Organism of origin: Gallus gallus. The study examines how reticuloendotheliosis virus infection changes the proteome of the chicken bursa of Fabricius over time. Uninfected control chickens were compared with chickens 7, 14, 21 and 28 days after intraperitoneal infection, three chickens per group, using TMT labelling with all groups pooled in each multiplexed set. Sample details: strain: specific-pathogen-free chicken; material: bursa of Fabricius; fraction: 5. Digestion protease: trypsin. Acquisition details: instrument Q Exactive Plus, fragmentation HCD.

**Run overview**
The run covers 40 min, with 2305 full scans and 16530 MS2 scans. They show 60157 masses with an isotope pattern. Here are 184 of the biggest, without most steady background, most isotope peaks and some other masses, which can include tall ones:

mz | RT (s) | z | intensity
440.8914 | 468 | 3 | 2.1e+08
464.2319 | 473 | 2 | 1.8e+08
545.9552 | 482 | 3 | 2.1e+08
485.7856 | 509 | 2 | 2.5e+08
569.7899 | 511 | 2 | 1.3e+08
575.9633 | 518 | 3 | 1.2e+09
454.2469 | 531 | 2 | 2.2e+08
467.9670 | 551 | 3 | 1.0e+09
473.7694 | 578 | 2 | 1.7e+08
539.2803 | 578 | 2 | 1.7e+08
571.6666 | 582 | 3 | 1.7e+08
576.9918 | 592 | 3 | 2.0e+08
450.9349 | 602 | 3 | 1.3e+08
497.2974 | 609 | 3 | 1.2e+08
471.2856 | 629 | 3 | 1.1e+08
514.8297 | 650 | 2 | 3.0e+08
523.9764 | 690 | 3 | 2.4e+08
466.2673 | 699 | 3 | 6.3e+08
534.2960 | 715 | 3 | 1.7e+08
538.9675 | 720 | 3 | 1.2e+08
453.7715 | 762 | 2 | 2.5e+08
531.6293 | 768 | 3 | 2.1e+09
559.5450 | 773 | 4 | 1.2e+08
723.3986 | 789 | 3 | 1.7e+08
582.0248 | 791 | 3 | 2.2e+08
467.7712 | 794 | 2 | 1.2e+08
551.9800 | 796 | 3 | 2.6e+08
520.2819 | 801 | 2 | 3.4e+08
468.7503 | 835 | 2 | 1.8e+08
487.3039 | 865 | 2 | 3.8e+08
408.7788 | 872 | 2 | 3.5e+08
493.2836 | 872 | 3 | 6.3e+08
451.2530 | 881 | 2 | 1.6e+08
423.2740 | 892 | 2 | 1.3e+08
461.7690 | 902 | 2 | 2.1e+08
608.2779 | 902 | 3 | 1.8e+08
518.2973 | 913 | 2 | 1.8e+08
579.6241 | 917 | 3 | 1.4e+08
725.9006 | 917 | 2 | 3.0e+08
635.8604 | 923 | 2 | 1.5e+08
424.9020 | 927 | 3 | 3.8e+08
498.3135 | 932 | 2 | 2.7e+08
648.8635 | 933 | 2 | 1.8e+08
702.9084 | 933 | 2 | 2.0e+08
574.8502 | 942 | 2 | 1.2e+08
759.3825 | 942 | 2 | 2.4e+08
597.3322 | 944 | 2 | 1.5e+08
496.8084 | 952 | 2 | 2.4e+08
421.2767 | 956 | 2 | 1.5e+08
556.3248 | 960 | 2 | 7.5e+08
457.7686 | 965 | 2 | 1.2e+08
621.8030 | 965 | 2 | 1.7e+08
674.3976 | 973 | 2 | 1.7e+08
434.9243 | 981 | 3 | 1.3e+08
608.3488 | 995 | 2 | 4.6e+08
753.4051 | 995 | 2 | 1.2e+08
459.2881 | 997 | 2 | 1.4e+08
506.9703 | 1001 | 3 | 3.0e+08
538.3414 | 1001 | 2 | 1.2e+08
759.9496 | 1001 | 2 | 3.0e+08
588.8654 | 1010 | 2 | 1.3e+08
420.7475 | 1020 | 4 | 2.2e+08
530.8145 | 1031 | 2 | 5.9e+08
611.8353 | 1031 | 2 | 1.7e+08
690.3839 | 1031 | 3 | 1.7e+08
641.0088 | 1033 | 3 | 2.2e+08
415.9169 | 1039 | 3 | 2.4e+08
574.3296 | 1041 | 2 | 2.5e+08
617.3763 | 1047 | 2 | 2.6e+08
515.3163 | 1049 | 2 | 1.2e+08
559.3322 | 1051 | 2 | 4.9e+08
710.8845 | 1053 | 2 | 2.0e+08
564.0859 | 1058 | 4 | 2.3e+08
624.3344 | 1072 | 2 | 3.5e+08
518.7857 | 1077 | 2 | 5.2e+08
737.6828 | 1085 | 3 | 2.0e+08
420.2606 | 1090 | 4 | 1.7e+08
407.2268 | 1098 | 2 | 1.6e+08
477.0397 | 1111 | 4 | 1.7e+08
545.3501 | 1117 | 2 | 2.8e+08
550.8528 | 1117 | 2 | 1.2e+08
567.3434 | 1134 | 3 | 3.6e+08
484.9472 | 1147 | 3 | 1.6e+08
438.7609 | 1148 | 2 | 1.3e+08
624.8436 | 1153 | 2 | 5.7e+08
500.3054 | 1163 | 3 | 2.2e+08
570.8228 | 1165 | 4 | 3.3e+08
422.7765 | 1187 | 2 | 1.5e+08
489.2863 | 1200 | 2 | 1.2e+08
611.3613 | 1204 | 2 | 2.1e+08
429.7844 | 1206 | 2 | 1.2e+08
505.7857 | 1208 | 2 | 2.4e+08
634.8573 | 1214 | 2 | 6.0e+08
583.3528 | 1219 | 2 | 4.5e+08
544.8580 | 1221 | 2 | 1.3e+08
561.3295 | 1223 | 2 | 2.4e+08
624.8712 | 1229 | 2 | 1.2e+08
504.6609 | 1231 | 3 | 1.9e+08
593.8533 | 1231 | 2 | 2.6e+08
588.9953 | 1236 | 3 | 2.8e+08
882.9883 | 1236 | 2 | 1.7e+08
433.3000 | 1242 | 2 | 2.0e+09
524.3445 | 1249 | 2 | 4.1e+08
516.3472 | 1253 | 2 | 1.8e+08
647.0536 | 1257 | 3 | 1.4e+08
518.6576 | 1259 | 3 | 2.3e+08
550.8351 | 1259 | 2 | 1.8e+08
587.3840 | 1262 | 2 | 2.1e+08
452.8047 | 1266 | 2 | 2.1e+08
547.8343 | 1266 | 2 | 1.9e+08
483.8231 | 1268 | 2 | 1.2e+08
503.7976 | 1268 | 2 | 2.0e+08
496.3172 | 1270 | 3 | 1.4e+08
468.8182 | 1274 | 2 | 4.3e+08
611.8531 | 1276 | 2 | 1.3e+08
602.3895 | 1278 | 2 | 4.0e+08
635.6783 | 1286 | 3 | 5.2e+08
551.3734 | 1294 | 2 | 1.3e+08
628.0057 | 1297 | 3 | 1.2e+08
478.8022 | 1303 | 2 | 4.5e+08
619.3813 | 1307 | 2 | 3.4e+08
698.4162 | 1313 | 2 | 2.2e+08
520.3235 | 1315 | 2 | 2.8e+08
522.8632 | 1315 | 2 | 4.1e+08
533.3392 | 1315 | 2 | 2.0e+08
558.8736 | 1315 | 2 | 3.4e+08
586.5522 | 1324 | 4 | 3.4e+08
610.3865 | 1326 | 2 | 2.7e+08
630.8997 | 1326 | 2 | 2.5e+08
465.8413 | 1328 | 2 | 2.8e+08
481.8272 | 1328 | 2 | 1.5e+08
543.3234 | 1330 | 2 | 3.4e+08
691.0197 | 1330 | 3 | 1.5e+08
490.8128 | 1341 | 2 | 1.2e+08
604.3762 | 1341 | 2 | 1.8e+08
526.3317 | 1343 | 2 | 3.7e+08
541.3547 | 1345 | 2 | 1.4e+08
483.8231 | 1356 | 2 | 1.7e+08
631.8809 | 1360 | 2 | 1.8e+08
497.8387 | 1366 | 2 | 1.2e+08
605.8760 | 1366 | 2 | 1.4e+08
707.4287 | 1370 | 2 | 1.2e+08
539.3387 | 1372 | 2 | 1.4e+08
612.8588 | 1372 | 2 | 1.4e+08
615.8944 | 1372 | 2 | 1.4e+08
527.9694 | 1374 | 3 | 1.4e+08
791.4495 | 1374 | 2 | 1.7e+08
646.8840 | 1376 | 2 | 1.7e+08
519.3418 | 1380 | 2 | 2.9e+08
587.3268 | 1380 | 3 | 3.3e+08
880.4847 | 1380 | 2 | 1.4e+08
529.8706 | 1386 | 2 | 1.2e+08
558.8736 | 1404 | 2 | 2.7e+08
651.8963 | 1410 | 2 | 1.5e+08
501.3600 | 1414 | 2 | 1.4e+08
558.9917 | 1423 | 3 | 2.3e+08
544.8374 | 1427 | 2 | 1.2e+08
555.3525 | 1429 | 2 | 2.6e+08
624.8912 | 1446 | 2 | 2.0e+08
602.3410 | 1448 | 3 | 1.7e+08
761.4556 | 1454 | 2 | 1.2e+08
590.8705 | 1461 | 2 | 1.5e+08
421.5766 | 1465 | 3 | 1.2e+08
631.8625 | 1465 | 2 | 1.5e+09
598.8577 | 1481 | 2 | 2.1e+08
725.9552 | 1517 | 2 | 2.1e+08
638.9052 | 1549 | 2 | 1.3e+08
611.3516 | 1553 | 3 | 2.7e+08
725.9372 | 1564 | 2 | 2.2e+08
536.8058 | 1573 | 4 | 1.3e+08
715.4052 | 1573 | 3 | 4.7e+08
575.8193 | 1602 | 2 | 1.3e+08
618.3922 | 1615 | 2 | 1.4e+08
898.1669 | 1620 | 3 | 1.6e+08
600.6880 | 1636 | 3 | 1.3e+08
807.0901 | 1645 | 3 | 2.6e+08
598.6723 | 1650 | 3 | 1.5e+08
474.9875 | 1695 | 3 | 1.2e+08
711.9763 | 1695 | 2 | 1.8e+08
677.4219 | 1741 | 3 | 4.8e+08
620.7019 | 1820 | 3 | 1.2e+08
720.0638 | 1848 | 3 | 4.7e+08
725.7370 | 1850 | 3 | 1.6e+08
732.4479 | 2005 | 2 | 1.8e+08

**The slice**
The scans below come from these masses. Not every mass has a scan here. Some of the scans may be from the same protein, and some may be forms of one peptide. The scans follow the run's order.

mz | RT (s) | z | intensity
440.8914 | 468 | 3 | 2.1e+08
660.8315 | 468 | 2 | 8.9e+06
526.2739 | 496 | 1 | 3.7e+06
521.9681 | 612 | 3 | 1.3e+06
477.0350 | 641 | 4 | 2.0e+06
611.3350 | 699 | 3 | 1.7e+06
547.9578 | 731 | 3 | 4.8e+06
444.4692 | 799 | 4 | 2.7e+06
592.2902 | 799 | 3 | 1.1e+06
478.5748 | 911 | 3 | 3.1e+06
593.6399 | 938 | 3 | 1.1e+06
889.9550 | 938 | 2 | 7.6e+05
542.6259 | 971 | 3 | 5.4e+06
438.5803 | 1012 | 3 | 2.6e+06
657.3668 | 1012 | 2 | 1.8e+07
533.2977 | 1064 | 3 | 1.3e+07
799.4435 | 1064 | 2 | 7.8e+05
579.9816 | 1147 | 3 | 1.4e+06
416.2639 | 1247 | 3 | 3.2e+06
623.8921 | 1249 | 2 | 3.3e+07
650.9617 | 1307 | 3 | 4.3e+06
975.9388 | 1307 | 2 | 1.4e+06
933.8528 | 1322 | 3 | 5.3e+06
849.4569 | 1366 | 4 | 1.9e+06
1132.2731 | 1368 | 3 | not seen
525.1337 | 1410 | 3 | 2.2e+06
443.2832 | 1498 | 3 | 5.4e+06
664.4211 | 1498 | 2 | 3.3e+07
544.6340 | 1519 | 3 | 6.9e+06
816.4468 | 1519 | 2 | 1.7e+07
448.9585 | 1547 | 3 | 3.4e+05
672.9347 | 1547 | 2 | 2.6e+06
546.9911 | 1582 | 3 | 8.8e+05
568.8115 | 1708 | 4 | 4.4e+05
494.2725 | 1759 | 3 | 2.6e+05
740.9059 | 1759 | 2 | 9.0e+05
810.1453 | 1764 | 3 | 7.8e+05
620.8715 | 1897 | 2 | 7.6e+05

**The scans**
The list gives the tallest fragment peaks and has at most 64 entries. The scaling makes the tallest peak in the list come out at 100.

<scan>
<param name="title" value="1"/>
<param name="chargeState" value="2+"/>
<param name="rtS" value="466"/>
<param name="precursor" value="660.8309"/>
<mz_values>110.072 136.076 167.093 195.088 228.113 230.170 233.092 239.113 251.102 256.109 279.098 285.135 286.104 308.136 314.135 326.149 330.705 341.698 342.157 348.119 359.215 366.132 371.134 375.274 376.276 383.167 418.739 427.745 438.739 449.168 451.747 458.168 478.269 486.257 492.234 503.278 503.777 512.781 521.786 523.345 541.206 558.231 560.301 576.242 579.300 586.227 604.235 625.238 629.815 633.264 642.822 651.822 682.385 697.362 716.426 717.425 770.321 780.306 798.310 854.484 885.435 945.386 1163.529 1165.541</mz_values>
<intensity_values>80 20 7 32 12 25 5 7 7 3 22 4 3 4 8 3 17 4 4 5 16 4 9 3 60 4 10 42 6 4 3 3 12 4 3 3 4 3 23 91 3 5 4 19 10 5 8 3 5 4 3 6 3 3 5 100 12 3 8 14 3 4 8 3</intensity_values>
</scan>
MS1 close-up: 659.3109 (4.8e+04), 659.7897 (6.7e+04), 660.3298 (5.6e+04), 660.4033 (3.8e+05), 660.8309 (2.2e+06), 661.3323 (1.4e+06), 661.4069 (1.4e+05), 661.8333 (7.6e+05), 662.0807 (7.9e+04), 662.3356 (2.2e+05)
Peak labels: 376.276 y1+, 523.345 y2+, 717.425 y4+, 359.215 y4++, 854.484 y5+, 427.745 y5++, 478.269 y6++, 521.786 y7++, 579.300 y8++, 279.098 b2+, 366.132 b3+, 604.235 b5+, 798.310 b7+, 945.386 b8+, 512.781 y7-H2O++, 348.119 b3-H2O+, 449.168 b4-H2O+, 586.227 b5-H2O+, 780.306 b7-H2O+, 251.102 a2+, 576.242 a5+, 770.321 a7+, 651.822 parent-H2O++, 167.093 internal-HG-CO, 195.088 internal-HG, 239.113 internal-TH, 285.135 internal-HF, 342.157 internal-GHF, 383.167 internal-STHG, 110.072 Imm-H, 136.076 Imm-Y, 230.170 cleaved tag
Best candidate: YDSTHGHFK[TMT6plex] (99%)
From: Glyceraldehyde-3-phosphate dehydrogenase (GAPDH, P00356)

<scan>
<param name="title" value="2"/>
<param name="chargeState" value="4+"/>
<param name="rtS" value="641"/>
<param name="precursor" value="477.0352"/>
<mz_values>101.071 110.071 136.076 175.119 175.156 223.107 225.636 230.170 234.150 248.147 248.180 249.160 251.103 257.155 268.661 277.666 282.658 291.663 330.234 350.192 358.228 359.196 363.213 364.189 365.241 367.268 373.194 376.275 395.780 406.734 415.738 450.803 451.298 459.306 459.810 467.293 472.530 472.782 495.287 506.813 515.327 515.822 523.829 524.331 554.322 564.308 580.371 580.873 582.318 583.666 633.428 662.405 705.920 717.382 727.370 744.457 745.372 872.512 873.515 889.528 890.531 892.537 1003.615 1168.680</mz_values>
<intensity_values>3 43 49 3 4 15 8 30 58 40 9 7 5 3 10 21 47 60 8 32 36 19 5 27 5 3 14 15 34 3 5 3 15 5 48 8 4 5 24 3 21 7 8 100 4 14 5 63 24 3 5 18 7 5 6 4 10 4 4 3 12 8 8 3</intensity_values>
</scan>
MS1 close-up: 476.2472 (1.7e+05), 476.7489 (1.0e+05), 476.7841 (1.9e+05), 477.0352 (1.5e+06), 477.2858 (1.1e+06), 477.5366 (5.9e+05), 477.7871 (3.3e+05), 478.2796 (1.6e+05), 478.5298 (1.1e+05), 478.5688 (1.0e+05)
Peak labels: 376.275 y1+, 367.268 y2++, 395.780 y3++, 459.810 y4++, 524.331 y5++, 580.873 y6++, 662.405 y7++, 705.920 y8++, 358.228 b1+, 495.287 b2+, 248.147 b2++, 582.318 b3+, 291.663 b3++, 373.194 b4++, 451.298 y4-NH3++, 515.327 y5-H2O++, 515.822 y5-NH3++, 564.308 b3-H2O+, 282.658 b3-H2O++, 727.370 b4-H2O+, 364.189 b4-H2O++, 330.234 a1+, 467.293 a2+, 554.322 a3+, 472.530 parent-H2O++++, 223.107 internal-SY-CO, 251.103 internal-SY, 101.071 Imm-Q, 110.071 Imm-H, 136.076 Imm-Y, 230.170 cleaved tag, 472.782 parent-H2O++++ iso1
Best candidate: [TMT6plex]-QHSYIEQGK[TMT6plex]K[TMT6plex] (99%)
From: Transcriptional repressor CTCF (CTCF, Q08705)

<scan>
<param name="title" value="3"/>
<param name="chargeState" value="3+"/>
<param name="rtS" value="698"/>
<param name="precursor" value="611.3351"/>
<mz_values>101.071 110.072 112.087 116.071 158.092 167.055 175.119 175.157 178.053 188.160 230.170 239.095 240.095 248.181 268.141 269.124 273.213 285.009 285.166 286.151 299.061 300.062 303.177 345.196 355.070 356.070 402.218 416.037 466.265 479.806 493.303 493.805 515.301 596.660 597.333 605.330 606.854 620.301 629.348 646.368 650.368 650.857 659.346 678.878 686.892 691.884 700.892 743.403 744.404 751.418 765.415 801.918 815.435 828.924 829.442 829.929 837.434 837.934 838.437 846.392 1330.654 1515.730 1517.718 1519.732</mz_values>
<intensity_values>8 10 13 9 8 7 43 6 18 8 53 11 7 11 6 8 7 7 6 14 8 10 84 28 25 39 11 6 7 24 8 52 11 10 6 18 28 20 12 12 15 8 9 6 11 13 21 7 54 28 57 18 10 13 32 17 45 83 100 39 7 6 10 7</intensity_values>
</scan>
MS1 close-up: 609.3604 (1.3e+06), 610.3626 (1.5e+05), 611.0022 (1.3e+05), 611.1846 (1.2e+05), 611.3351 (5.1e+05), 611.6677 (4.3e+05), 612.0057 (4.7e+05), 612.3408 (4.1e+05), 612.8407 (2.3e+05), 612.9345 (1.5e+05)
Peak labels: 175.119 y1+, 303.177 y2+, 620.301 y5+, 846.392 y7+, 659.346 y9++, 744.404 y11++, 345.196 b1+, 402.218 b2+, 515.301 b3+, 629.348 b4+, 493.805 b5++, 606.854 b7++, 650.368 b8++, 700.892 b9++, 765.415 b10++, 829.442 b11++, 158.092 y1-NH3+, 285.166 y2-H2O+, 286.151 y2-NH3+, 691.884 b9-H2O++, 605.330 parent-H2O+++, 101.071 Imm-Q, 112.087 Imm-R-NH3, 230.170 cleaved tag
Best candidate: [TMT6plex]-DGLNK[TMT6plex]PESTEQR (99%)
From: Actin-related protein 8 (ACTR8, A0A8V1AHY0)

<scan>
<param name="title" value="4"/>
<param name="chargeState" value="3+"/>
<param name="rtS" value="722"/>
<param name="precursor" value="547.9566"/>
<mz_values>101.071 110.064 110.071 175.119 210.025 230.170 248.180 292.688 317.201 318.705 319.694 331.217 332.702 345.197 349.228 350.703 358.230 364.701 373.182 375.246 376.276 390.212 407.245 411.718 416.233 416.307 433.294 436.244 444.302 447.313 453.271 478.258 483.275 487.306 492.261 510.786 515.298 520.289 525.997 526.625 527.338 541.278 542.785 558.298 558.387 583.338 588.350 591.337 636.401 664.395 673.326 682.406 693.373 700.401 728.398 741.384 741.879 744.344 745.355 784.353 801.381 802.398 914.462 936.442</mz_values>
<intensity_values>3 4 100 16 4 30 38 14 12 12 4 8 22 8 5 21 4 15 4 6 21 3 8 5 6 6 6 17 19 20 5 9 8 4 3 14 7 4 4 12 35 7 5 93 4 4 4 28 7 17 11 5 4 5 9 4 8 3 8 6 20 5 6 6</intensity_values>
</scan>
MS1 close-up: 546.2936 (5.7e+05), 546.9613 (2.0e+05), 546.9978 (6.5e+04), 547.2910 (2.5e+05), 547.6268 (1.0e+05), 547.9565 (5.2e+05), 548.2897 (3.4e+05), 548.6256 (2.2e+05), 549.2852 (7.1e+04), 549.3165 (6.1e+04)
Peak labels: 175.119 y1+, 390.212 y3+, 558.298 y5+, 673.326 y6+, 801.381 y7+, 914.462 y8+, 331.217 b1+, 444.302 b2+, 591.337 b3+, 728.398 b4+, 364.701 b4++, 542.785 b7++, 373.182 y3-NH3+, 541.278 y5-NH3+, 784.353 y7-NH3+, 527.338 b3-CH4SO+, 664.395 b4-CH4SO+, 416.307 a2+, 700.401 a4+, 526.625 parent-CH4SO+++, 101.071 Imm-Q, 110.071 Imm-H, 230.170 cleaved tag
Best candidate: [TMT6plex]-TIM[Oxidation]HIQDPASQR (99%)
From: NAD kinase (RCJMB04_9i6, Q5F3R0)

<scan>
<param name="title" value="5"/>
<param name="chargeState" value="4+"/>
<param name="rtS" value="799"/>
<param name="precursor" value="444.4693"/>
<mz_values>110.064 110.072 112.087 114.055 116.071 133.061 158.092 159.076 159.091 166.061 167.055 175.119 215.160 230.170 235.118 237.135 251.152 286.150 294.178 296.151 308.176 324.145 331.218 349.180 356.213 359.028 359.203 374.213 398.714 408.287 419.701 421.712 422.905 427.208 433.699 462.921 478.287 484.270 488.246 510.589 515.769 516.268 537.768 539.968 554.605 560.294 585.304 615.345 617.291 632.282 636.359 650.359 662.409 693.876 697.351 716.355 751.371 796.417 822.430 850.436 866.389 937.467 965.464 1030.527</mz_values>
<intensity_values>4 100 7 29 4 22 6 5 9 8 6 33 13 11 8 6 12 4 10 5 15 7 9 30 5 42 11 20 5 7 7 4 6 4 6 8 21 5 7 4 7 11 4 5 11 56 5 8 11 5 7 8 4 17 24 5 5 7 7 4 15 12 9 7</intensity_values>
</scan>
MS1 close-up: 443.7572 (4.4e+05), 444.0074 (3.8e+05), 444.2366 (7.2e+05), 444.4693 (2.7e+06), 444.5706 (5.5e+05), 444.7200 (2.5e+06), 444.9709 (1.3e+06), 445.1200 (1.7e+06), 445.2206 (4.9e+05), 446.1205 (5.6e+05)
Peak labels: 175.119 y1+, 374.213 y3+, 560.294 y4+, 697.351 y5+, 349.180 y5++, 796.417 y6+, 398.714 y6++, 1030.527 y8+, 515.769 y8++, 650.359 y10++, 693.876 y11++, 462.921 y11+++, 516.268 y12+++, 554.605 y13+++, 114.055 b1+, 158.092 y1-NH3+, 286.150 y2-NH3+, 585.304 y9-NH3++, 235.118 internal-PH, 237.135 internal-HV, 296.151 internal-HW-CO, 324.145 internal-HW, 110.072 Imm-H, 112.087 Imm-R-NH3, 159.091 Imm-W
Best candidate: [Acetyl]-ADC[Carbamidomethyl]SLRPHVHWAQR (99%)
From: Very-long-chain (3R)-3-hydroxyacyl-CoA dehydratase (HACD3, Q5ZM57)
Probably co-isolated: [TMT6plex]-TFHVEEPSR/3 at m/z 444.24, with 359.203 y3+, 478.287 b2+, 488.246 y4+, 615.345 b3+, 617.291 y5+, 716.355 y6+

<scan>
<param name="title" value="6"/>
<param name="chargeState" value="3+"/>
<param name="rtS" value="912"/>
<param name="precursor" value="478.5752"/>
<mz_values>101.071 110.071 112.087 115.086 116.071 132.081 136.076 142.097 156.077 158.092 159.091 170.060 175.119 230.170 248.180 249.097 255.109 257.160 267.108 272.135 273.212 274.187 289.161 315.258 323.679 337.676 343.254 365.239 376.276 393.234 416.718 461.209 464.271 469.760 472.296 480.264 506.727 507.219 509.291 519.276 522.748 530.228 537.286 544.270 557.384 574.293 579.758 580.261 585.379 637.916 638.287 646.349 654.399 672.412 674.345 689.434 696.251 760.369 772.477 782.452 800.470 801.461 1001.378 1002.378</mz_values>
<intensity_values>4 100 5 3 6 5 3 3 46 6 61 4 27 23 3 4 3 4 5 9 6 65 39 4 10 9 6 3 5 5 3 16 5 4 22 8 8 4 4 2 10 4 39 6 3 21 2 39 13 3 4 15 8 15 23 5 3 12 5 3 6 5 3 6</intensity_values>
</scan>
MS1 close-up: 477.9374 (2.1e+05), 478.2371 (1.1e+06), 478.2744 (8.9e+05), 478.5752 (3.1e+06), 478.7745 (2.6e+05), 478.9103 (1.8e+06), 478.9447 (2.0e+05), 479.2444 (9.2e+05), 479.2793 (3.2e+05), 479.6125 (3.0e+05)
Peak labels: 175.119 y1+, 289.161 y2+, 461.209 y4+, 574.293 y5+, 760.369 y6+, 393.234 b1+, 480.264 b2+, 537.286 b3+, 674.345 b4+, 337.676 b4++, 158.092 y1-NH3+, 272.135 y2-NH3+, 519.276 b3-H2O+, 365.239 a1+, 509.291 a3+, 646.349 a4+, 110.071 Imm-H, 112.087 Imm-R-NH3, 136.076 Imm-Y, 159.091 Imm-W, 230.170 cleaved tag
Best candidate: [TMT6plex]-YSGHWLGDNR (99%)
From: P-type domain-containing protein (GAA2, A0A8V0Z4C3)

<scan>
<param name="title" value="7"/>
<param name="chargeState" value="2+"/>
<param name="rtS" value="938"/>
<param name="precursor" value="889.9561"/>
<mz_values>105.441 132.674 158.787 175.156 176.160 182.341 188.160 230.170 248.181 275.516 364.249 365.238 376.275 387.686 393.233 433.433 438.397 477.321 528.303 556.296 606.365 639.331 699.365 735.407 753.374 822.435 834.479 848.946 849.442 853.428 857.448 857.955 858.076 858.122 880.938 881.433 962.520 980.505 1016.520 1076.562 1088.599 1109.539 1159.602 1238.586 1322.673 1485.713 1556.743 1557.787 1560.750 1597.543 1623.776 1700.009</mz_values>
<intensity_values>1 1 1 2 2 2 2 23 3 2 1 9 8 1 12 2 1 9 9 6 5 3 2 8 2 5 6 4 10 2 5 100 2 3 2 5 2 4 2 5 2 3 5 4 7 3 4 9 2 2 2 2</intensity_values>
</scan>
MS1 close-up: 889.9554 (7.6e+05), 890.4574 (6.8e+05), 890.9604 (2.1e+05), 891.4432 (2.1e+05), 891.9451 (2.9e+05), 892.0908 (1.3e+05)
Peak labels: 376.275 y1+, 477.321 y2+, 606.365 y3+, 735.407 y4+, 834.479 y5+, 393.233 b1+, 556.296 b2+, 1322.673 y9-CH4SO+, 639.331 b3-CH4SO+, 753.374 b4-CH4SO+, 980.505 b6-CH4SO+, 1109.539 b7-CH4SO+, 1238.586 b8-CH4SO+, 365.238 a1+, 528.303 a2+, 857.955 parent-CH4SO++, 881.433 parent-NH3++, 230.170 cleaved tag
Best candidate: [TMT6plex]-YYM[Oxidation]NQVEETK[TMT6plex] (99%)
From: Thimet oligopeptidase (THOP1, A0A8V1A9D7)

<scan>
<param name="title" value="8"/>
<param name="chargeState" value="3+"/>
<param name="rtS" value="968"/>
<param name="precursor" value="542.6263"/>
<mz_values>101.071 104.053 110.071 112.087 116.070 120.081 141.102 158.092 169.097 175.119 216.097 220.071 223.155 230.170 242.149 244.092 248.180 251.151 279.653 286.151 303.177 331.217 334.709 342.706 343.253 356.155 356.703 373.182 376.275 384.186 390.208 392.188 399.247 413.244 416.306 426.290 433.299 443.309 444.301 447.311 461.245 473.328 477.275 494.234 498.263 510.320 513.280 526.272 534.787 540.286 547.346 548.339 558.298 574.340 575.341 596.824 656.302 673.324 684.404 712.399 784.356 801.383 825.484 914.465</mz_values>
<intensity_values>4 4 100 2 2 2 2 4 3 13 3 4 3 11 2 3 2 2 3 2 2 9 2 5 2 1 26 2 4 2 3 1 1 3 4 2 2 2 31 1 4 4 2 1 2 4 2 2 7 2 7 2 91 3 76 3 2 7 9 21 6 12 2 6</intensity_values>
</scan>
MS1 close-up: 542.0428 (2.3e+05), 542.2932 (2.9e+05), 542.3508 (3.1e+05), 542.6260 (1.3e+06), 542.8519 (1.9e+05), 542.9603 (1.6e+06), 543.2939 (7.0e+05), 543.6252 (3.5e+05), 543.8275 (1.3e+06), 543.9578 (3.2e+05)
Relative to scan 4, this peptide measures about 15.99 Da lighter. The peaks in common include that scan's b1+, b2+, y1+, y3+, y5+, y6+, y7+ and y8+. Moved by the same mass, divided by the ion's charge: scan 4's b3+ to 575.341, b4+ to 712.399, b4++ to 356.703, b7++ to 534.787.
Peak labels: 175.119 y1+, 303.177 y2+, 390.208 y3+, 461.245 y4+, 558.298 y5+, 279.653 y5++, 673.324 y6+, 801.383 y7+, 914.465 y8+, 331.217 b1+, 444.301 b2+, 575.341 b3+, 712.399 b4+, 356.703 b4++, 825.484 b5+, 413.244 b5++, 477.275 b6++, 534.787 b7++, 158.092 y1-NH3+, 286.151 y2-NH3+, 373.182 y3-NH3+, 540.286 y5-H2O+, 656.302 y6-NH3+, 784.356 y7-NH3+, 392.188 y7-H2O++, 426.290 b2-H2O+, 416.306 a2+, 547.346 a3+, 684.404 a4+, 141.102 internal-PA-CO, 169.097 internal-PA, 216.097 internal-SQ, 223.155 internal-HI-CO, 242.149 internal-IQ, 244.092 internal-QD, 251.151 internal-HI, 384.186 internal-PASQ, 494.234 internal-HIQD, 101.071 Imm-Q, 104.053 Imm-M, 110.071 Imm-H, 112.087 Imm-R-NH3, 230.170 cleaved tag
Best candidate: [TMT6plex]-TIMHIQDPASQR (99%)
From: NAD kinase (RCJMB04_9i6, Q5F3R0)

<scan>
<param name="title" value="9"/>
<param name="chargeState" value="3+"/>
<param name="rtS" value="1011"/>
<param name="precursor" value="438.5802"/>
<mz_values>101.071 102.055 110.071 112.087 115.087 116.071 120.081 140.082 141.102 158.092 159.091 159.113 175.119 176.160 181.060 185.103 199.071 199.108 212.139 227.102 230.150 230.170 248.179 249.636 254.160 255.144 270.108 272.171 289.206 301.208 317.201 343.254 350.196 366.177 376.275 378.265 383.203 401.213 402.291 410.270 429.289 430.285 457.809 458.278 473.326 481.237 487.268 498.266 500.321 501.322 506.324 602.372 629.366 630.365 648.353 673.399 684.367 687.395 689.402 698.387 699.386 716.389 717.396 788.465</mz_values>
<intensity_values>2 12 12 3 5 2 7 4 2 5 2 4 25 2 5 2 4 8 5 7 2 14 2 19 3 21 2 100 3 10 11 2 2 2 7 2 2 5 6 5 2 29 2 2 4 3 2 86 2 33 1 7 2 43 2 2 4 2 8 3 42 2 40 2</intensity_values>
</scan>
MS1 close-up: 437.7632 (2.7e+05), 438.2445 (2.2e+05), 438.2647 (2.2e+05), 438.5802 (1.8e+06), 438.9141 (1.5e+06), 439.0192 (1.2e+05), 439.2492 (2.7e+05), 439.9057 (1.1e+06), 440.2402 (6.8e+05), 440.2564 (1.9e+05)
Peak labels: 175.119 y1+, 272.171 y2+, 401.213 y3+, 498.266 y4+, 249.636 y4++, 684.367 y6+, 317.201 b1+, 430.285 b2+, 501.322 b3+, 630.365 b4+, 717.396 b5+, 158.092 y1-NH3+, 254.160 y2-H2O+, 255.144 y2-NH3+, 383.203 y3-H2O+, 481.237 y4-NH3+, 699.386 b5-H2O+, 289.206 a1+, 402.291 a2+, 473.326 a3+, 602.372 a4+, 689.402 a5+, 199.108 internal-PE-CO, 227.102 internal-PE, 102.055 Imm-E, 112.087 Imm-R-NH3, 230.170 cleaved tag
Best candidate: [TMT6plex]-SIAESVPEPR (99%)
From: mannose-1-phosphate guanylyltransferase (GMPPB, A0A8V1ACT2)

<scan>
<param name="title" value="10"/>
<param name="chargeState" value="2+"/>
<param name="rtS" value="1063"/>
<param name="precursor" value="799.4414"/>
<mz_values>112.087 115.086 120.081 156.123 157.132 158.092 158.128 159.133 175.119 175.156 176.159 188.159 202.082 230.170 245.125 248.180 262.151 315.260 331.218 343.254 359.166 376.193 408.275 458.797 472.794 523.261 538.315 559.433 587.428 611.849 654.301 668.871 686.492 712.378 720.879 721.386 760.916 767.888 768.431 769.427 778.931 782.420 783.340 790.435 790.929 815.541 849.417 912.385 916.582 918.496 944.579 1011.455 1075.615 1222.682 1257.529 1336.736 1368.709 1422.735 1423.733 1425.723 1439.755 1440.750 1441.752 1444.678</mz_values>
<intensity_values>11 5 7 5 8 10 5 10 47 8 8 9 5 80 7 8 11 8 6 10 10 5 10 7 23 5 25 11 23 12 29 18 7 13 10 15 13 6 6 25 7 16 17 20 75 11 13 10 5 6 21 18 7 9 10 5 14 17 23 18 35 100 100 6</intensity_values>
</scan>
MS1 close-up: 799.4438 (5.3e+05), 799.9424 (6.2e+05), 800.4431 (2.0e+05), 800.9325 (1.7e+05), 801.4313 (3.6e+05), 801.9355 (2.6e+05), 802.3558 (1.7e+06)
Peak labels: 175.119 y1+, 262.151 y2+, 376.193 y3+, 523.261 y4+, 654.301 y5+, 783.340 y6+, 912.385 y7+, 1011.455 y8+, 587.428 b1+, 686.492 b2+, 815.541 b3+, 944.579 b4+, 472.794 b4++, 1075.615 b5+, 538.315 b5++, 1222.682 b6+, 611.849 b6++, 1336.736 b7+, 668.871 b7++, 712.378 b8++, 158.092 y1-NH3+, 245.125 y2-NH3+, 359.166 y3-NH3+, 559.433 a1+, 916.582 a4+, 790.435 parent-H2O++, 790.929 parent-NH3++, 202.082 internal-NS, 112.087 Imm-R-NH3, 120.081 Imm-F, 230.170 cleaved tag
Best candidate: [TMT6plex]-K[TMT6plex]VEEMFNSR (99%)
From: Thimet oligopeptidase (THOP1, A0A8V1A9D7)

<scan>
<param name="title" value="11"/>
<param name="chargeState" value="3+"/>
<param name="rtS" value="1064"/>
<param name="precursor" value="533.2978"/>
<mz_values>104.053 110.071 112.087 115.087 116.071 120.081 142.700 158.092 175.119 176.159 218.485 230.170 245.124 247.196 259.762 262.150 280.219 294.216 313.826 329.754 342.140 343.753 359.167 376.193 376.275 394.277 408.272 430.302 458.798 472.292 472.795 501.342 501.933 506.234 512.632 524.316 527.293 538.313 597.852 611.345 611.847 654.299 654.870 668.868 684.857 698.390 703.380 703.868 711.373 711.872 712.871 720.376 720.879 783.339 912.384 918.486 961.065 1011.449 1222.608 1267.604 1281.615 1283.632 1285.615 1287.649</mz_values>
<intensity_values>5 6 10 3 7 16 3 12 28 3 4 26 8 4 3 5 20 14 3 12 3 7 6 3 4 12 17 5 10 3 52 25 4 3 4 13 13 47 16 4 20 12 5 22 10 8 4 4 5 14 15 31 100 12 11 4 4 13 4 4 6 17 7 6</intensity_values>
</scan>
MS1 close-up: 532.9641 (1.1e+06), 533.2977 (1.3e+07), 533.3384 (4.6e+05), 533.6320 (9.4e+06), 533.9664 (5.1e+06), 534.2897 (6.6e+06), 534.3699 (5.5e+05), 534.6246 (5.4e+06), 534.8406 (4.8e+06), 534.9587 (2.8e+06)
Same neutral mass as scan 10, at another charge and at about the same time. Shared peaks include scan 10's b7++, y1+, y2+, y3+, y5+, y6+, y7+ and y8+.
Peak labels: 175.119 y1+, 262.150 y2+, 376.193 y3+, 654.299 y5+, 783.339 y6+, 912.384 y7+, 1011.449 y8+, 506.234 y8++, 294.216 b1++, 343.753 b2++, 408.272 b3++, 472.795 b4++, 538.313 b5++, 611.847 b6++, 668.868 b7++, 158.092 y1-NH3+, 245.124 y2-NH3+, 359.167 y3-NH3+, 703.380 b8-H2O++, 703.868 b8-NH3++, 527.293 parent-H2O+++, 104.053 Imm-M, 112.087 Imm-R-NH3, 120.081 Imm-F, 230.170 cleaved tag
Best candidate: [TMT6plex]-K[TMT6plex]VEEMFNSR (99%)
From: Thimet oligopeptidase (THOP1, A0A8V1A9D7)

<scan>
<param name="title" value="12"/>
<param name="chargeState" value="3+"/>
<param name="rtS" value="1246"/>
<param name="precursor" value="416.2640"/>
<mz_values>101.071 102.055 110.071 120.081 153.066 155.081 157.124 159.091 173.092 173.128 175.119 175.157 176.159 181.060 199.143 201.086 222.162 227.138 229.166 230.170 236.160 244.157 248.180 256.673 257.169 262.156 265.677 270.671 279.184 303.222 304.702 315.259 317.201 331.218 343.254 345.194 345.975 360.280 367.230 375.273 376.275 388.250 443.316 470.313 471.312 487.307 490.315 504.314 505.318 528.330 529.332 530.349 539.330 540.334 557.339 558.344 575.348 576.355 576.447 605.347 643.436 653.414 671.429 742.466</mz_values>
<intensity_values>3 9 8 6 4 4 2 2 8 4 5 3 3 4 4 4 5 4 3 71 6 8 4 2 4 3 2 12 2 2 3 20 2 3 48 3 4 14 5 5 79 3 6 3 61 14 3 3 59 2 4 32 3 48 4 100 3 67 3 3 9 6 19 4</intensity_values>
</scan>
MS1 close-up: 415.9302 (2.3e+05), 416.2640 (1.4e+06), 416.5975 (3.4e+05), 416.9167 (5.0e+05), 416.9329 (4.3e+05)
Peak labels: 376.275 y1+, 505.318 y2+, 576.355 y3+, 343.254 b1+, 471.312 b2+, 558.344 b3+, 671.429 b4+, 742.466 b5+, 487.307 y2-H2O+, 244.157 y2-H2O++, 540.334 b3-H2O+, 653.414 b4-H2O+, 315.259 a1+, 443.316 a2+, 530.349 a3+, 643.436 a4+, 173.092 internal-AE-CO, 201.086 internal-AE, 101.071 Imm-Q, 102.055 Imm-E, 230.170 cleaved tag
Best candidate: [TMT6plex]-LQSLAEK[TMT6plex] (98%)
From: DNA damage-binding protein 1 (DDB1, Q805F9)

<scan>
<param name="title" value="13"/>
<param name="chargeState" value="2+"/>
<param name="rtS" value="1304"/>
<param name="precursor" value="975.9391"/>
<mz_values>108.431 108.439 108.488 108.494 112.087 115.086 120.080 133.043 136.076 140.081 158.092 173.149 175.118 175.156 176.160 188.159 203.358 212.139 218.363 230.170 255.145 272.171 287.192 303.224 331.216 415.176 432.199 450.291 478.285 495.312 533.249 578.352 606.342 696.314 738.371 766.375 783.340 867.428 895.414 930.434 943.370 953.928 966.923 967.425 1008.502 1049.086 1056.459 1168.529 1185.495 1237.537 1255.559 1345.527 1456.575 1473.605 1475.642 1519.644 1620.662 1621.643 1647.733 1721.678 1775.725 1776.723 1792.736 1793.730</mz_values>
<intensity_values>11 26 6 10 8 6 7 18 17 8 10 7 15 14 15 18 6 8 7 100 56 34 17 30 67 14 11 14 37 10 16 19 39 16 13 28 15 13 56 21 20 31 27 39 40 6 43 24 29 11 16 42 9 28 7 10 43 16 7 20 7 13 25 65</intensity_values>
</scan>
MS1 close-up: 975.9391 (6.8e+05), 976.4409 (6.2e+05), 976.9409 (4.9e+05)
Peak labels: 175.118 y1+, 272.171 y2+, 432.199 y3+, 533.249 y4+, 696.314 y5+, 783.340 y6+, 943.370 y7+, 1056.459 y8+, 1185.495 y9+, 1345.527 y10+, 1473.605 y11+, 1620.662 y12+, 331.216 b1+, 478.285 b2+, 606.342 b3+, 766.375 b4+, 895.414 b5+, 1008.502 b6+, 1168.529 b7+, 1255.559 b8+, 158.092 y1-NH3+, 255.145 y2-NH3+, 415.176 y3-NH3+, 1456.575 y11-NH3+, 1237.537 b8-H2O+, 303.224 a1+, 450.291 a2+, 578.352 a3+, 966.923 parent-H2O++, 967.425 parent-NH3++, 112.087 Imm-R-NH3, 120.080 Imm-F, 133.043 Imm-C(cam), 136.076 Imm-Y, 230.170 cleaved tag
Best candidate: [TMT6plex]-TFQC[Carbamidomethyl]ELC[Carbamidomethyl]SYTC[Carbamidomethyl]PR (99%)
From: Transcriptional repressor CTCF (CTCF, Q08705)

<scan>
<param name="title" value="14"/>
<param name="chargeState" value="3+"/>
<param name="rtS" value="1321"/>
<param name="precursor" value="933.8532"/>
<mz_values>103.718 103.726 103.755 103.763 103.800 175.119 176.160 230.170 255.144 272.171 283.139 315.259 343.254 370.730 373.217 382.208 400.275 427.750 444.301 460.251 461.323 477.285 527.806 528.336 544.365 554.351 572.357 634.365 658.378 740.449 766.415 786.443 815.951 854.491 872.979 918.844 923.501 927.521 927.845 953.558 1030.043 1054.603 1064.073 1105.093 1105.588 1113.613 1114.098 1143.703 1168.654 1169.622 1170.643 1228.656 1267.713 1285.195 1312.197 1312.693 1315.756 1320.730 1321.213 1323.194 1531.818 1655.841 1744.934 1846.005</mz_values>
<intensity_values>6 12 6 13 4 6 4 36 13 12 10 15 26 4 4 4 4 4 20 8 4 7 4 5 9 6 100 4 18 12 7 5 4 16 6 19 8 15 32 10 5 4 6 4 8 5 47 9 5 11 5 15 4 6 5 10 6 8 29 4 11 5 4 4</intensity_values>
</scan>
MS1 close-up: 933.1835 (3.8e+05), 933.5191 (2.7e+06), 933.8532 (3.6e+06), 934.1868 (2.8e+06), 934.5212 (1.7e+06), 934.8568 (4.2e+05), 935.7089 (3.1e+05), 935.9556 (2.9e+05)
Peak labels: 175.119 y1+, 272.171 y2+, 373.217 y3+, 460.251 y4+, 786.443 y7+, 1143.703 y8+, 1315.756 y10+, 658.378 y10++, 1531.818 y12+, 766.415 y12++, 815.951 y13++, 1744.934 y14+, 872.979 y14++, 1846.005 y15+, 923.501 y15++, 1030.043 y17++, 1114.098 y19++, 1228.656 y21++, 343.254 b1+, 444.301 b2+, 572.357 b3+, 740.449 b5+, 854.491 b6+, 953.558 b7+, 1054.603 b8+, 1168.654 b9+, 1267.713 b10+, 1655.841 b14+, 1064.073 b16++, 1113.613 b17++, 255.144 y2-NH3+, 1105.588 y19-NH3++, 1169.622 y20-NH3++, 554.351 b3-H2O+, 1105.093 b17-NH3++, 315.259 a1+, 544.365 a3+, 927.521 parent-H2O+++, 927.845 parent-NH3+++, 283.139 internal-PAN, 382.208 internal-PANV, 230.170 cleaved tag
Best candidate: [TMT6plex]-LTQPANVTNVSEGDK[TMT6plex]NVLSTPR as its M+1 isotope (90%)

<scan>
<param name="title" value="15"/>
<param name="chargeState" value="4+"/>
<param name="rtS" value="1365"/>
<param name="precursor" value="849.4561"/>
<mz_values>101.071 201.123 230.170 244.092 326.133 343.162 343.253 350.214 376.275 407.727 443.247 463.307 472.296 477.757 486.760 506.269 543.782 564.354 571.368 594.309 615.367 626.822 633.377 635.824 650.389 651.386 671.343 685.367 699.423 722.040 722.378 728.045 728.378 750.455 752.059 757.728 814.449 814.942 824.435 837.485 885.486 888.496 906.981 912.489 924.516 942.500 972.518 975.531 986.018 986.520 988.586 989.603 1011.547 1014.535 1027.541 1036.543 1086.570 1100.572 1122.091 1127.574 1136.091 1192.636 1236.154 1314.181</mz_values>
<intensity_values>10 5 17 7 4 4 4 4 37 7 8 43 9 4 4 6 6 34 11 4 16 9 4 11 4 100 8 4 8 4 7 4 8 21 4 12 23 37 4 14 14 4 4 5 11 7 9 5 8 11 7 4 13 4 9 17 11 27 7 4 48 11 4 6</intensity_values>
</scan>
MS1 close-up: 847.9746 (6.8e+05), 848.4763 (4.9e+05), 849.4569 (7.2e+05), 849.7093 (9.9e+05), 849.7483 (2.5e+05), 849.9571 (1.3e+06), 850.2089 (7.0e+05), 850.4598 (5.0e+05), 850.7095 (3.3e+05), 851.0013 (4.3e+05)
Peak labels: 376.275 y1+, 463.307 y2+, 564.354 y3+, 651.386 y4+, 750.455 y5+, 837.485 y6+, 924.516 y7+, 1011.547 y8+, 343.253 b1+, 472.296 b2+, 571.368 b3+, 699.423 b4+, 814.449 b5+, 885.486 b6+, 972.518 b7+, 1086.570 b9+, 814.942 b14++, 906.981 b16++, 942.500 b17++, 986.018 b18++, 1036.543 b19++, 1100.572 b20++, 1136.091 b21++, 1192.636 b22++, 1236.154 b23++, 633.377 y4-H2O+, 1027.541 b19-H2O++, 1127.574 b21-NH3++, 1314.181 b25-H2O++, 201.123 internal-LS, 244.092 internal-QD, 343.162 internal-VQD, 101.071 Imm-Q, 230.170 cleaved tag, 986.520 b18++ iso1
Best candidate: [TMT6plex]-IEVQDASGGTTALRPSASTQALSSSVSTSK[TMT6plex] (99%)
From: DNA damage-binding protein 1 (DDB1, Q805F9)

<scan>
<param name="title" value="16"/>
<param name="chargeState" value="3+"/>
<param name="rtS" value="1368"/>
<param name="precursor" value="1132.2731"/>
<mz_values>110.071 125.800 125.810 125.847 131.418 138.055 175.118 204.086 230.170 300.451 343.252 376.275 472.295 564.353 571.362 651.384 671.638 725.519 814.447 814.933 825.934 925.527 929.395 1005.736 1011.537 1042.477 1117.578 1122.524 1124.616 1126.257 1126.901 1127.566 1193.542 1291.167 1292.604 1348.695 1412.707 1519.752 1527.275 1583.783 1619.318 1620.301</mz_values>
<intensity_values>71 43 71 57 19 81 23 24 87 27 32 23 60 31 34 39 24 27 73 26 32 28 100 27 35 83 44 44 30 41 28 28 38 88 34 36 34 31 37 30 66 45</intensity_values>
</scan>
Same neutral mass as scan 15, in a different charge state and at about the same time. The peaks in common include scan 15's b2+, b3+, b5+, b14++, y1+, y3+, y4+ and y8+.
Peak labels: 376.275 y1+, 564.353 y3+, 651.384 y4+, 1011.537 y8+, 1124.616 y9+, 1291.167 y25++, 1348.695 y26++, 1412.707 y27++, 343.252 b1+, 472.295 b2+, 571.362 b3+, 814.447 b5+, 814.933 b14++, 1127.566 b21-NH3++, 1126.257 parent-H2O+++, 230.170 cleaved tag
Best candidate: [TMT6plex]-IEVQDASGGTTALRPSASTQALSSSVSTSK[TMT6plex] (90%)
From: DNA damage-binding protein 1 (DDB1, Q805F9)

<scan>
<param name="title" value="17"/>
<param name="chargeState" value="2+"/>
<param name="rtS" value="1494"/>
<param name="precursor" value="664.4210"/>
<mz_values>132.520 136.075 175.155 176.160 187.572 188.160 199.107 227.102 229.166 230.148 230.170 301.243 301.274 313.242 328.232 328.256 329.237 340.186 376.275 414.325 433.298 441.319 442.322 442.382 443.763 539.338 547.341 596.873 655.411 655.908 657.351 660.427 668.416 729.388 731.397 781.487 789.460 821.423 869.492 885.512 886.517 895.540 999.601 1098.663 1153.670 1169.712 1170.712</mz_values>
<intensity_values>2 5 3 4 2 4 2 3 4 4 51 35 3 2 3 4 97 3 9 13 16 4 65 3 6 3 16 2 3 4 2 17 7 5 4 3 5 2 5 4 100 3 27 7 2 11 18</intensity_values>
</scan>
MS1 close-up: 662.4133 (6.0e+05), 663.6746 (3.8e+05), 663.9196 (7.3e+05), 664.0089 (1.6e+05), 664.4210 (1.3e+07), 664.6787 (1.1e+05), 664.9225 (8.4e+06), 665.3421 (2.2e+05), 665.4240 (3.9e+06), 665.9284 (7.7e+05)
Peak labels: 376.275 y1+, 433.298 y2+, 547.341 y3+, 660.427 y4+, 789.460 y5+, 886.517 y6+, 443.763 y6++, 999.601 y7+, 329.237 b1+, 442.322 b2+, 668.416 b4+, 895.540 b6+, 869.492 y6-NH3+, 301.243 a1+, 414.325 a2+, 655.411 parent-H2O++, 655.908 parent-NH3++, 199.107 internal-PE-CO, 227.102 internal-PE, 340.186 internal-IPE, 230.170 cleaved tag
Best candidate: [TMT6plex]-VIPELNGK[TMT6plex] (99%)
From: Glyceraldehyde-3-phosphate dehydrogenase (GAPDH, P00356)

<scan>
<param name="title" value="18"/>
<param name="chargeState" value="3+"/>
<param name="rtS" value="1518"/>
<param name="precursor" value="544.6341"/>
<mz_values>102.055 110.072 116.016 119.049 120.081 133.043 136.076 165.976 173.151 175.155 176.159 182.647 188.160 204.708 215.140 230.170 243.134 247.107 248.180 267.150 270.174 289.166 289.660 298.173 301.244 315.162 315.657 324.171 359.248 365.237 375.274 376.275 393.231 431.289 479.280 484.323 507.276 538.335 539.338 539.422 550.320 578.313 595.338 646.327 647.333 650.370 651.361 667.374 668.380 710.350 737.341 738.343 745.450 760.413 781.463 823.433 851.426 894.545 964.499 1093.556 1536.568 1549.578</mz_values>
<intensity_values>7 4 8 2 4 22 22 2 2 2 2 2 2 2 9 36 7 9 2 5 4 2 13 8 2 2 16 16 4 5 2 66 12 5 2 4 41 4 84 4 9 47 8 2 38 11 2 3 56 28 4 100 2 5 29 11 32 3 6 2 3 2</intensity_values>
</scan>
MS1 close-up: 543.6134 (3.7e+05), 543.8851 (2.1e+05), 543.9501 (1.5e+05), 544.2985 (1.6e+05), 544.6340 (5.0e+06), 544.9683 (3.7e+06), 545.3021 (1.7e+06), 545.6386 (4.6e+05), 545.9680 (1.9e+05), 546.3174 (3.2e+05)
Peak labels: 376.275 y1+, 539.338 y2+, 270.174 y2++, 668.380 y3+, 781.463 y4+, 894.545 y5+, 393.231 b1+, 507.276 b2+, 578.313 b3+, 738.343 b4+, 851.426 b5+, 1093.556 b7+, 359.248 y1-NH3+, 650.370 y3-H2O+, 365.237 a1+, 479.280 a2+, 550.320 a3+, 710.350 a4+, 823.433 a5+, 215.140 internal-LE-CO, 243.134 internal-LE, 102.055 Imm-E, 133.043 Imm-C(cam), 136.076 Imm-Y, 230.170 cleaved tag
Best candidate: [TMT6plex]-YNAC[Carbamidomethyl]ILEYK[TMT6plex] (99%)
From: DNA damage-binding protein 1 (DDB1, Q805F9)

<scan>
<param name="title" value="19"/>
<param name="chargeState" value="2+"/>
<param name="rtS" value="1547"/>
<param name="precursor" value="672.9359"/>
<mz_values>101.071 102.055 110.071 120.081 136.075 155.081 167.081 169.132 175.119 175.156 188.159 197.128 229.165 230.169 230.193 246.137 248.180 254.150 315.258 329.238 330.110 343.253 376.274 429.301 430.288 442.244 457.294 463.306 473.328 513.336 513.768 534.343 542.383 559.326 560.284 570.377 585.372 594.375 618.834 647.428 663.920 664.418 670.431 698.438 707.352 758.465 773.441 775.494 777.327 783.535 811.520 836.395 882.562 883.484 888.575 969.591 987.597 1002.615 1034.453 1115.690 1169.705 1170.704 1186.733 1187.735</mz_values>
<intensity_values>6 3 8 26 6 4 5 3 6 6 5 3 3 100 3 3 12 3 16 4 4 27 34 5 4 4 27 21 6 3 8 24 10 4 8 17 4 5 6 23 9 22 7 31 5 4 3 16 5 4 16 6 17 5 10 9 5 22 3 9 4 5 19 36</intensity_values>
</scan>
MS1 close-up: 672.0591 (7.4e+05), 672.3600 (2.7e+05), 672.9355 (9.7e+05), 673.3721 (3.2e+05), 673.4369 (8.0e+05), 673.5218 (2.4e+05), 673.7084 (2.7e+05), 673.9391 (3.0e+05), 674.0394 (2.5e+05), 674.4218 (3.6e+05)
Peak labels: 376.274 y1+, 463.306 y2+, 534.343 y3+, 647.428 y4+, 888.575 y6+, 1002.615 y7+, 343.253 b1+, 457.294 b2+, 570.377 b3+, 698.438 b4+, 811.520 b5+, 882.562 b6+, 969.591 b7+, 758.465 y5-NH3+, 315.258 a1+, 429.301 a2+, 542.383 a3+, 664.418 parent-NH3++, 101.071 Imm-Q, 230.169 cleaved tag
Best candidate: [TMT6plex]-LNLQLASK[TMT6plex] (99%)
From: Lymphatic vessel endothelial hyaluronan receptor 1 (LYVE1, A0A8V0ZH69)

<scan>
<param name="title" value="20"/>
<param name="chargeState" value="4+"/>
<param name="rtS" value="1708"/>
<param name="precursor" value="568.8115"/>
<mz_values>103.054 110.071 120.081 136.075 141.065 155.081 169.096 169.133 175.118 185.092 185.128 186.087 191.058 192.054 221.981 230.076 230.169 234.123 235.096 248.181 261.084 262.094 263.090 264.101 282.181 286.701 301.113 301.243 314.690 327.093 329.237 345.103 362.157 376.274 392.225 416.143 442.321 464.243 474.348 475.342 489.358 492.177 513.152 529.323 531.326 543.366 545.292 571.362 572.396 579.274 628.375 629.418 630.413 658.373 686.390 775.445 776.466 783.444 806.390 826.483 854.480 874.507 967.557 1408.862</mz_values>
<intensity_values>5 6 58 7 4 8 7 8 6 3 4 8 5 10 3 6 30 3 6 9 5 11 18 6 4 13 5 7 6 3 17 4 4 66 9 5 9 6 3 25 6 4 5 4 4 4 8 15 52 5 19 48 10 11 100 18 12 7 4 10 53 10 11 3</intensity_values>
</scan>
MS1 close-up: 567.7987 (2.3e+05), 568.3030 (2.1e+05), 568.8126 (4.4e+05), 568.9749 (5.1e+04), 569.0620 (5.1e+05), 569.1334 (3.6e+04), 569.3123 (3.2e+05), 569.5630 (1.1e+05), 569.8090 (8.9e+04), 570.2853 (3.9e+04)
Peak labels: 376.274 y1+, 475.342 y2+, 572.396 y3+, 286.701 y3++, 629.418 y4+, 329.237 b1+, 442.321 b2+, 571.362 b3+, 686.390 b4+, 783.444 b5+, 854.480 b6+, 967.557 b7+, 301.243 a1+, 543.366 a3+, 826.483 a6+, 155.081 internal-GP, 169.096 internal-PA, 185.128 internal-AI, 186.087 internal-AN, 230.076 internal-ND, 282.181 internal-PAI, 301.113 internal-AND, 345.103 internal-NDD, 416.143 internal-ANDD, 120.081 Imm-F, 230.169 cleaved tag
Best candidate: [TMT6plex]-VLEDPAIANDDNFGPVK[TMT6plex] (99%)
From: NAD kinase (RCJMB04_9i6, Q5F3R0)

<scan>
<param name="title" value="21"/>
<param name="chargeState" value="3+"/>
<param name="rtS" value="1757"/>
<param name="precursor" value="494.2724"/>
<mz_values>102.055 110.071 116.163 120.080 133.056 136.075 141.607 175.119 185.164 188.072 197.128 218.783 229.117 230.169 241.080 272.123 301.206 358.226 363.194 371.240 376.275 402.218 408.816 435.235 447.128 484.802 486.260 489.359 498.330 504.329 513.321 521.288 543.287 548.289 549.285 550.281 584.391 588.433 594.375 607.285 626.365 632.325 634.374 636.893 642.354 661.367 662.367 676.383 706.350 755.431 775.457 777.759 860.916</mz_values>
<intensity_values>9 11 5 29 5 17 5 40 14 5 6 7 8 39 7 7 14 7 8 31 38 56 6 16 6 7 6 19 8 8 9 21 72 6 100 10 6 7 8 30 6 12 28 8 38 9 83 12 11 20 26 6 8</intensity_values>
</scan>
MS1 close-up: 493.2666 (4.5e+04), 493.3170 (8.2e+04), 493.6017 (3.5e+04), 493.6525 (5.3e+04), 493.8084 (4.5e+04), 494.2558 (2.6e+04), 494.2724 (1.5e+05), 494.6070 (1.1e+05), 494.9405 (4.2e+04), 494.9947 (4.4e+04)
Peak labels: 175.119 y1+, 435.235 y3+, 607.285 y5+, 706.350 y6+, 402.218 b2+, 549.285 b3+, 662.367 b4+, 775.457 b5+, 371.240 y3-CH4SO+, 543.287 y5-CH4SO+, 642.354 y6-CH4SO+, 521.288 a3+, 634.374 a4+, 229.117 internal-DL, 272.123 internal-VGD, 120.080 Imm-F, 230.169 cleaved tag
Best candidate: [TMT6plex]-GDFILVGDLM[Oxidation]R (99%)
From: DNA damage-binding protein 1 (DDB1, Q805F9)

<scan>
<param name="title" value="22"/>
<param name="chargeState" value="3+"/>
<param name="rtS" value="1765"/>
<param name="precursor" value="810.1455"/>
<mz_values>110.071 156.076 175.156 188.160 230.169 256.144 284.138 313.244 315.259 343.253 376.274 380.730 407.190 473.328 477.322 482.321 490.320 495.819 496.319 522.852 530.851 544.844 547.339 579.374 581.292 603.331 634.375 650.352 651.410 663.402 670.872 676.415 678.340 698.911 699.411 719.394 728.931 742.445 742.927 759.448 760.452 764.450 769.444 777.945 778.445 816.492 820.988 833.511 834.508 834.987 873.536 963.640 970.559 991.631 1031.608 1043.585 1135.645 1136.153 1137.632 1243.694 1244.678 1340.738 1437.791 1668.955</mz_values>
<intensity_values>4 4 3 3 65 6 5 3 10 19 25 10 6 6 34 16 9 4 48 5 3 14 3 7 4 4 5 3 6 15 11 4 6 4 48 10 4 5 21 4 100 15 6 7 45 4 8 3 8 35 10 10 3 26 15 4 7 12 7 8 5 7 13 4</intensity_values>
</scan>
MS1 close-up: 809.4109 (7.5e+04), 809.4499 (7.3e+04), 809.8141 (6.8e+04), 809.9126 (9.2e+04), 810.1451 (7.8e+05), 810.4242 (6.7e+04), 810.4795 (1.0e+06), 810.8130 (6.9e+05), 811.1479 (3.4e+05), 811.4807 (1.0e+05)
Peak labels: 376.274 y1+, 477.322 y2+, 663.402 y3+, 760.452 y4+, 380.730 y4++, 873.536 y5+, 1031.608 y7+, 1243.694 y9+, 1340.738 y10+, 670.872 y10++, 1437.791 y11+, 719.394 y11++, 1043.585 y15++, 343.253 b1+, 490.320 b2+, 547.339 b3+, 634.375 b4+, 991.631 b5+, 496.319 b5++, 544.844 b6++, 699.411 b9++, 742.927 b10++, 778.445 b11++, 1668.955 b12+, 834.987 b12++, 742.445 y4-H2O+, 769.444 b11-H2O++, 315.259 a1+, 963.640 a5+, 256.144 internal-PW-CO, 284.138 internal-PW, 407.190 internal-PPPD, 581.292 internal-PPDSAL, 230.169 cleaved tag
Best candidate: [TMT6plex]-LFGSK[TMT6plex]PPPDSALPWTK[TMT6plex] (99%)
From: Signal transducer and activator of transcription (STAT2, A0A8V0ZVX9)

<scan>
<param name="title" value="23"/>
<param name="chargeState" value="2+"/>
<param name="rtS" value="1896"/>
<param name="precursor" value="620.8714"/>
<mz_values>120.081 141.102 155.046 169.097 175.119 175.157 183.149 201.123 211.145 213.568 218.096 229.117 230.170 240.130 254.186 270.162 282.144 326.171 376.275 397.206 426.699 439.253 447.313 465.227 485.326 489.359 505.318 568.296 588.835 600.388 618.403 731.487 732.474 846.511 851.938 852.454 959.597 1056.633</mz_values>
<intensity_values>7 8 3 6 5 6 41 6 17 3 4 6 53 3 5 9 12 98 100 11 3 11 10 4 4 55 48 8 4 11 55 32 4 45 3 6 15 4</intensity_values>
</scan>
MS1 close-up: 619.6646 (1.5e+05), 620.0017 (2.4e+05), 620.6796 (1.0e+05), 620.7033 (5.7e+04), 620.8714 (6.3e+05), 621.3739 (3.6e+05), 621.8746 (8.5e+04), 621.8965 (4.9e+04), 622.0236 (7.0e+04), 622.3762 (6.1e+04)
Peak labels: 376.275 y1+, 489.359 y2+, 618.403 y3+, 731.487 y4+, 846.511 y5+, 959.597 y6+, 282.144 b3+, 600.388 y3-H2O+, 141.102 internal-AP-CO, 169.097 internal-AP, 183.149 internal-PL-CO, 201.123 internal-LD-CO, 211.145 internal-PL, 229.117 internal-LD, 326.171 internal-PLD, 397.206 internal-APLD, 439.253 internal-PLDL, 568.296 internal-PLDLE, 230.170 cleaved tag
Best candidate: [Acetyl]-AAPLDLELK[TMT6plex] (99%)
From: Prefoldin subunit 1 (PFDN1, A0A8V0XUR1)

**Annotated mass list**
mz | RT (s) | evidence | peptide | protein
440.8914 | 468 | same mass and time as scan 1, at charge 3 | YDSTHGHFK[TMT6plex] | GAPDH
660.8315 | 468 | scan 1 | YDSTHGHFK[TMT6plex] | GAPDH
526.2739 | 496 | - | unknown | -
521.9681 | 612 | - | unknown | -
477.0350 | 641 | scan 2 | [TMT6plex]-QHSYIEQGK[TMT6plex]K[TMT6plex] | CTCF
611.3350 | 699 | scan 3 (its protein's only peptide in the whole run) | [TMT6plex]-DGLNK[TMT6plex]PESTEQR | ACTR8 (rests on one peptide)
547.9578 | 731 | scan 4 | [TMT6plex]-TIM[Oxidation]HIQDPASQR | NAD kinase (Q5F3R0)
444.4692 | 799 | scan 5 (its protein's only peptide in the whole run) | [Acetyl]-ADC[Carbamidomethyl]SLRPHVHWAQR | HACD3 (rests on one peptide)
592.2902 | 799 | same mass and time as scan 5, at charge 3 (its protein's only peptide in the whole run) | [Acetyl]-ADC[Carbamidomethyl]SLRPHVHWAQR | HACD3 (rests on one peptide)
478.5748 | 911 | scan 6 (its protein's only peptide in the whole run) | [TMT6plex]-YSGHWLGDNR | GAA2 (rests on one peptide)
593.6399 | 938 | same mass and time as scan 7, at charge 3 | [TMT6plex]-YYM[Oxidation]NQVEETK[TMT6plex] | THOP1
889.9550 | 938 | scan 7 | [TMT6plex]-YYM[Oxidation]NQVEETK[TMT6plex] | THOP1
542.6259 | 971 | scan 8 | [TMT6plex]-TIMHIQDPASQR | NAD kinase (Q5F3R0)
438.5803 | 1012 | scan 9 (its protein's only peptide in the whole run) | [TMT6plex]-SIAESVPEPR | GMPPB (rests on one peptide)
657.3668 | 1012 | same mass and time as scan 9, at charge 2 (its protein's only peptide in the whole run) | [TMT6plex]-SIAESVPEPR | GMPPB (rests on one peptide)
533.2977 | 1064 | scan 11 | [TMT6plex]-K[TMT6plex]VEEMFNSR | THOP1
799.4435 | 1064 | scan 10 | [TMT6plex]-K[TMT6plex]VEEMFNSR | THOP1
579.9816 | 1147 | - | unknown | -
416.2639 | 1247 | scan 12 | [TMT6plex]-LQSLAEK[TMT6plex] | DDB1
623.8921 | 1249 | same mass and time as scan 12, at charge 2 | [TMT6plex]-LQSLAEK[TMT6plex] | DDB1
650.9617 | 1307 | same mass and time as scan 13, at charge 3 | [TMT6plex]-TFQC[Carbamidomethyl]ELC[Carbamidomethyl]SYTC[Carbamidomethyl]PR | CTCF
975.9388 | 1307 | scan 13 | [TMT6plex]-TFQC[Carbamidomethyl]ELC[Carbamidomethyl]SYTC[Carbamidomethyl]PR | CTCF
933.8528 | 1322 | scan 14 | [TMT6plex]-LTQPANVTNVSEGDK[TMT6plex]NVLSTPR as its M+1 isotope | -
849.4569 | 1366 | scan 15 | [TMT6plex]-IEVQDASGGTTALRPSASTQALSSSVSTSK[TMT6plex] | DDB1
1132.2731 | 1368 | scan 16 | [TMT6plex]-IEVQDASGGTTALRPSASTQALSSSVSTSK[TMT6plex] | DDB1
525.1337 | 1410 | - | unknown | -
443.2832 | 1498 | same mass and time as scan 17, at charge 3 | [TMT6plex]-VIPELNGK[TMT6plex] | GAPDH
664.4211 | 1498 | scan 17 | [TMT6plex]-VIPELNGK[TMT6plex] | GAPDH
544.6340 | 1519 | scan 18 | [TMT6plex]-YNAC[Carbamidomethyl]ILEYK[TMT6plex] | DDB1
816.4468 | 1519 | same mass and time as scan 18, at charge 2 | [TMT6plex]-YNAC[Carbamidomethyl]ILEYK[TMT6plex] | DDB1
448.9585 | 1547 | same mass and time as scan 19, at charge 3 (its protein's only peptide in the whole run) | [TMT6plex]-LNLQLASK[TMT6plex] | LYVE1 (rests on one peptide)
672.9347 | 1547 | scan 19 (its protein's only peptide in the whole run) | [TMT6plex]-LNLQLASK[TMT6plex] | LYVE1 (rests on one peptide)
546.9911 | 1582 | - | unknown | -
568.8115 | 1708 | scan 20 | [TMT6plex]-VLEDPAIANDDNFGPVK[TMT6plex] | NAD kinase (Q5F3R0)
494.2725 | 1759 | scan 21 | [TMT6plex]-GDFILVGDLM[Oxidation]R | DDB1
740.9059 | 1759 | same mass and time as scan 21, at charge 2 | [TMT6plex]-GDFILVGDLM[Oxidation]R | DDB1
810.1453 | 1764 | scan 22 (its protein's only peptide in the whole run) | [TMT6plex]-LFGSK[TMT6plex]PPPDSALPWTK[TMT6plex] | STAT2 (rests on one peptide)
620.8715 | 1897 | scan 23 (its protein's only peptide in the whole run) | [Acetyl]-AAPLDLELK[TMT6plex] | PFDN1 (rests on one peptide)

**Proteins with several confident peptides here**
- Scans 1 and 17: 2 peptides of Glyceraldehyde-3-phosphate dehydrogenase (GAPDH, P00356). These scans cover residues 47-55 and 218-225 of its 333 residues.
- Scans 2 and 13: 2 peptides of Transcriptional repressor CTCF (CTCF, Q08705). These scans cover residues 265-277 and 459-468 of its 728 residues.
- Scans 4, 8 and 20: 2 peptides of NAD kinase (RCJMB04_9i6, Q5F3R0). These scans cover residues 84-95 and 141-157 of its 446 residues.
- Scans 7, 10 and 11: 2 peptides of Thimet oligopeptidase (THOP1, A0A8V1A9D7). These scans cover residues 237-245 and 337-346 of its 686 residues.
- Scans 12, 15, 16, 18 and 21: 4 peptides of DNA damage-binding protein 1 (DDB1, Q805F9). These scans cover residues 84-92, 740-769, 858-864 and 918-928 of its 1140 residues.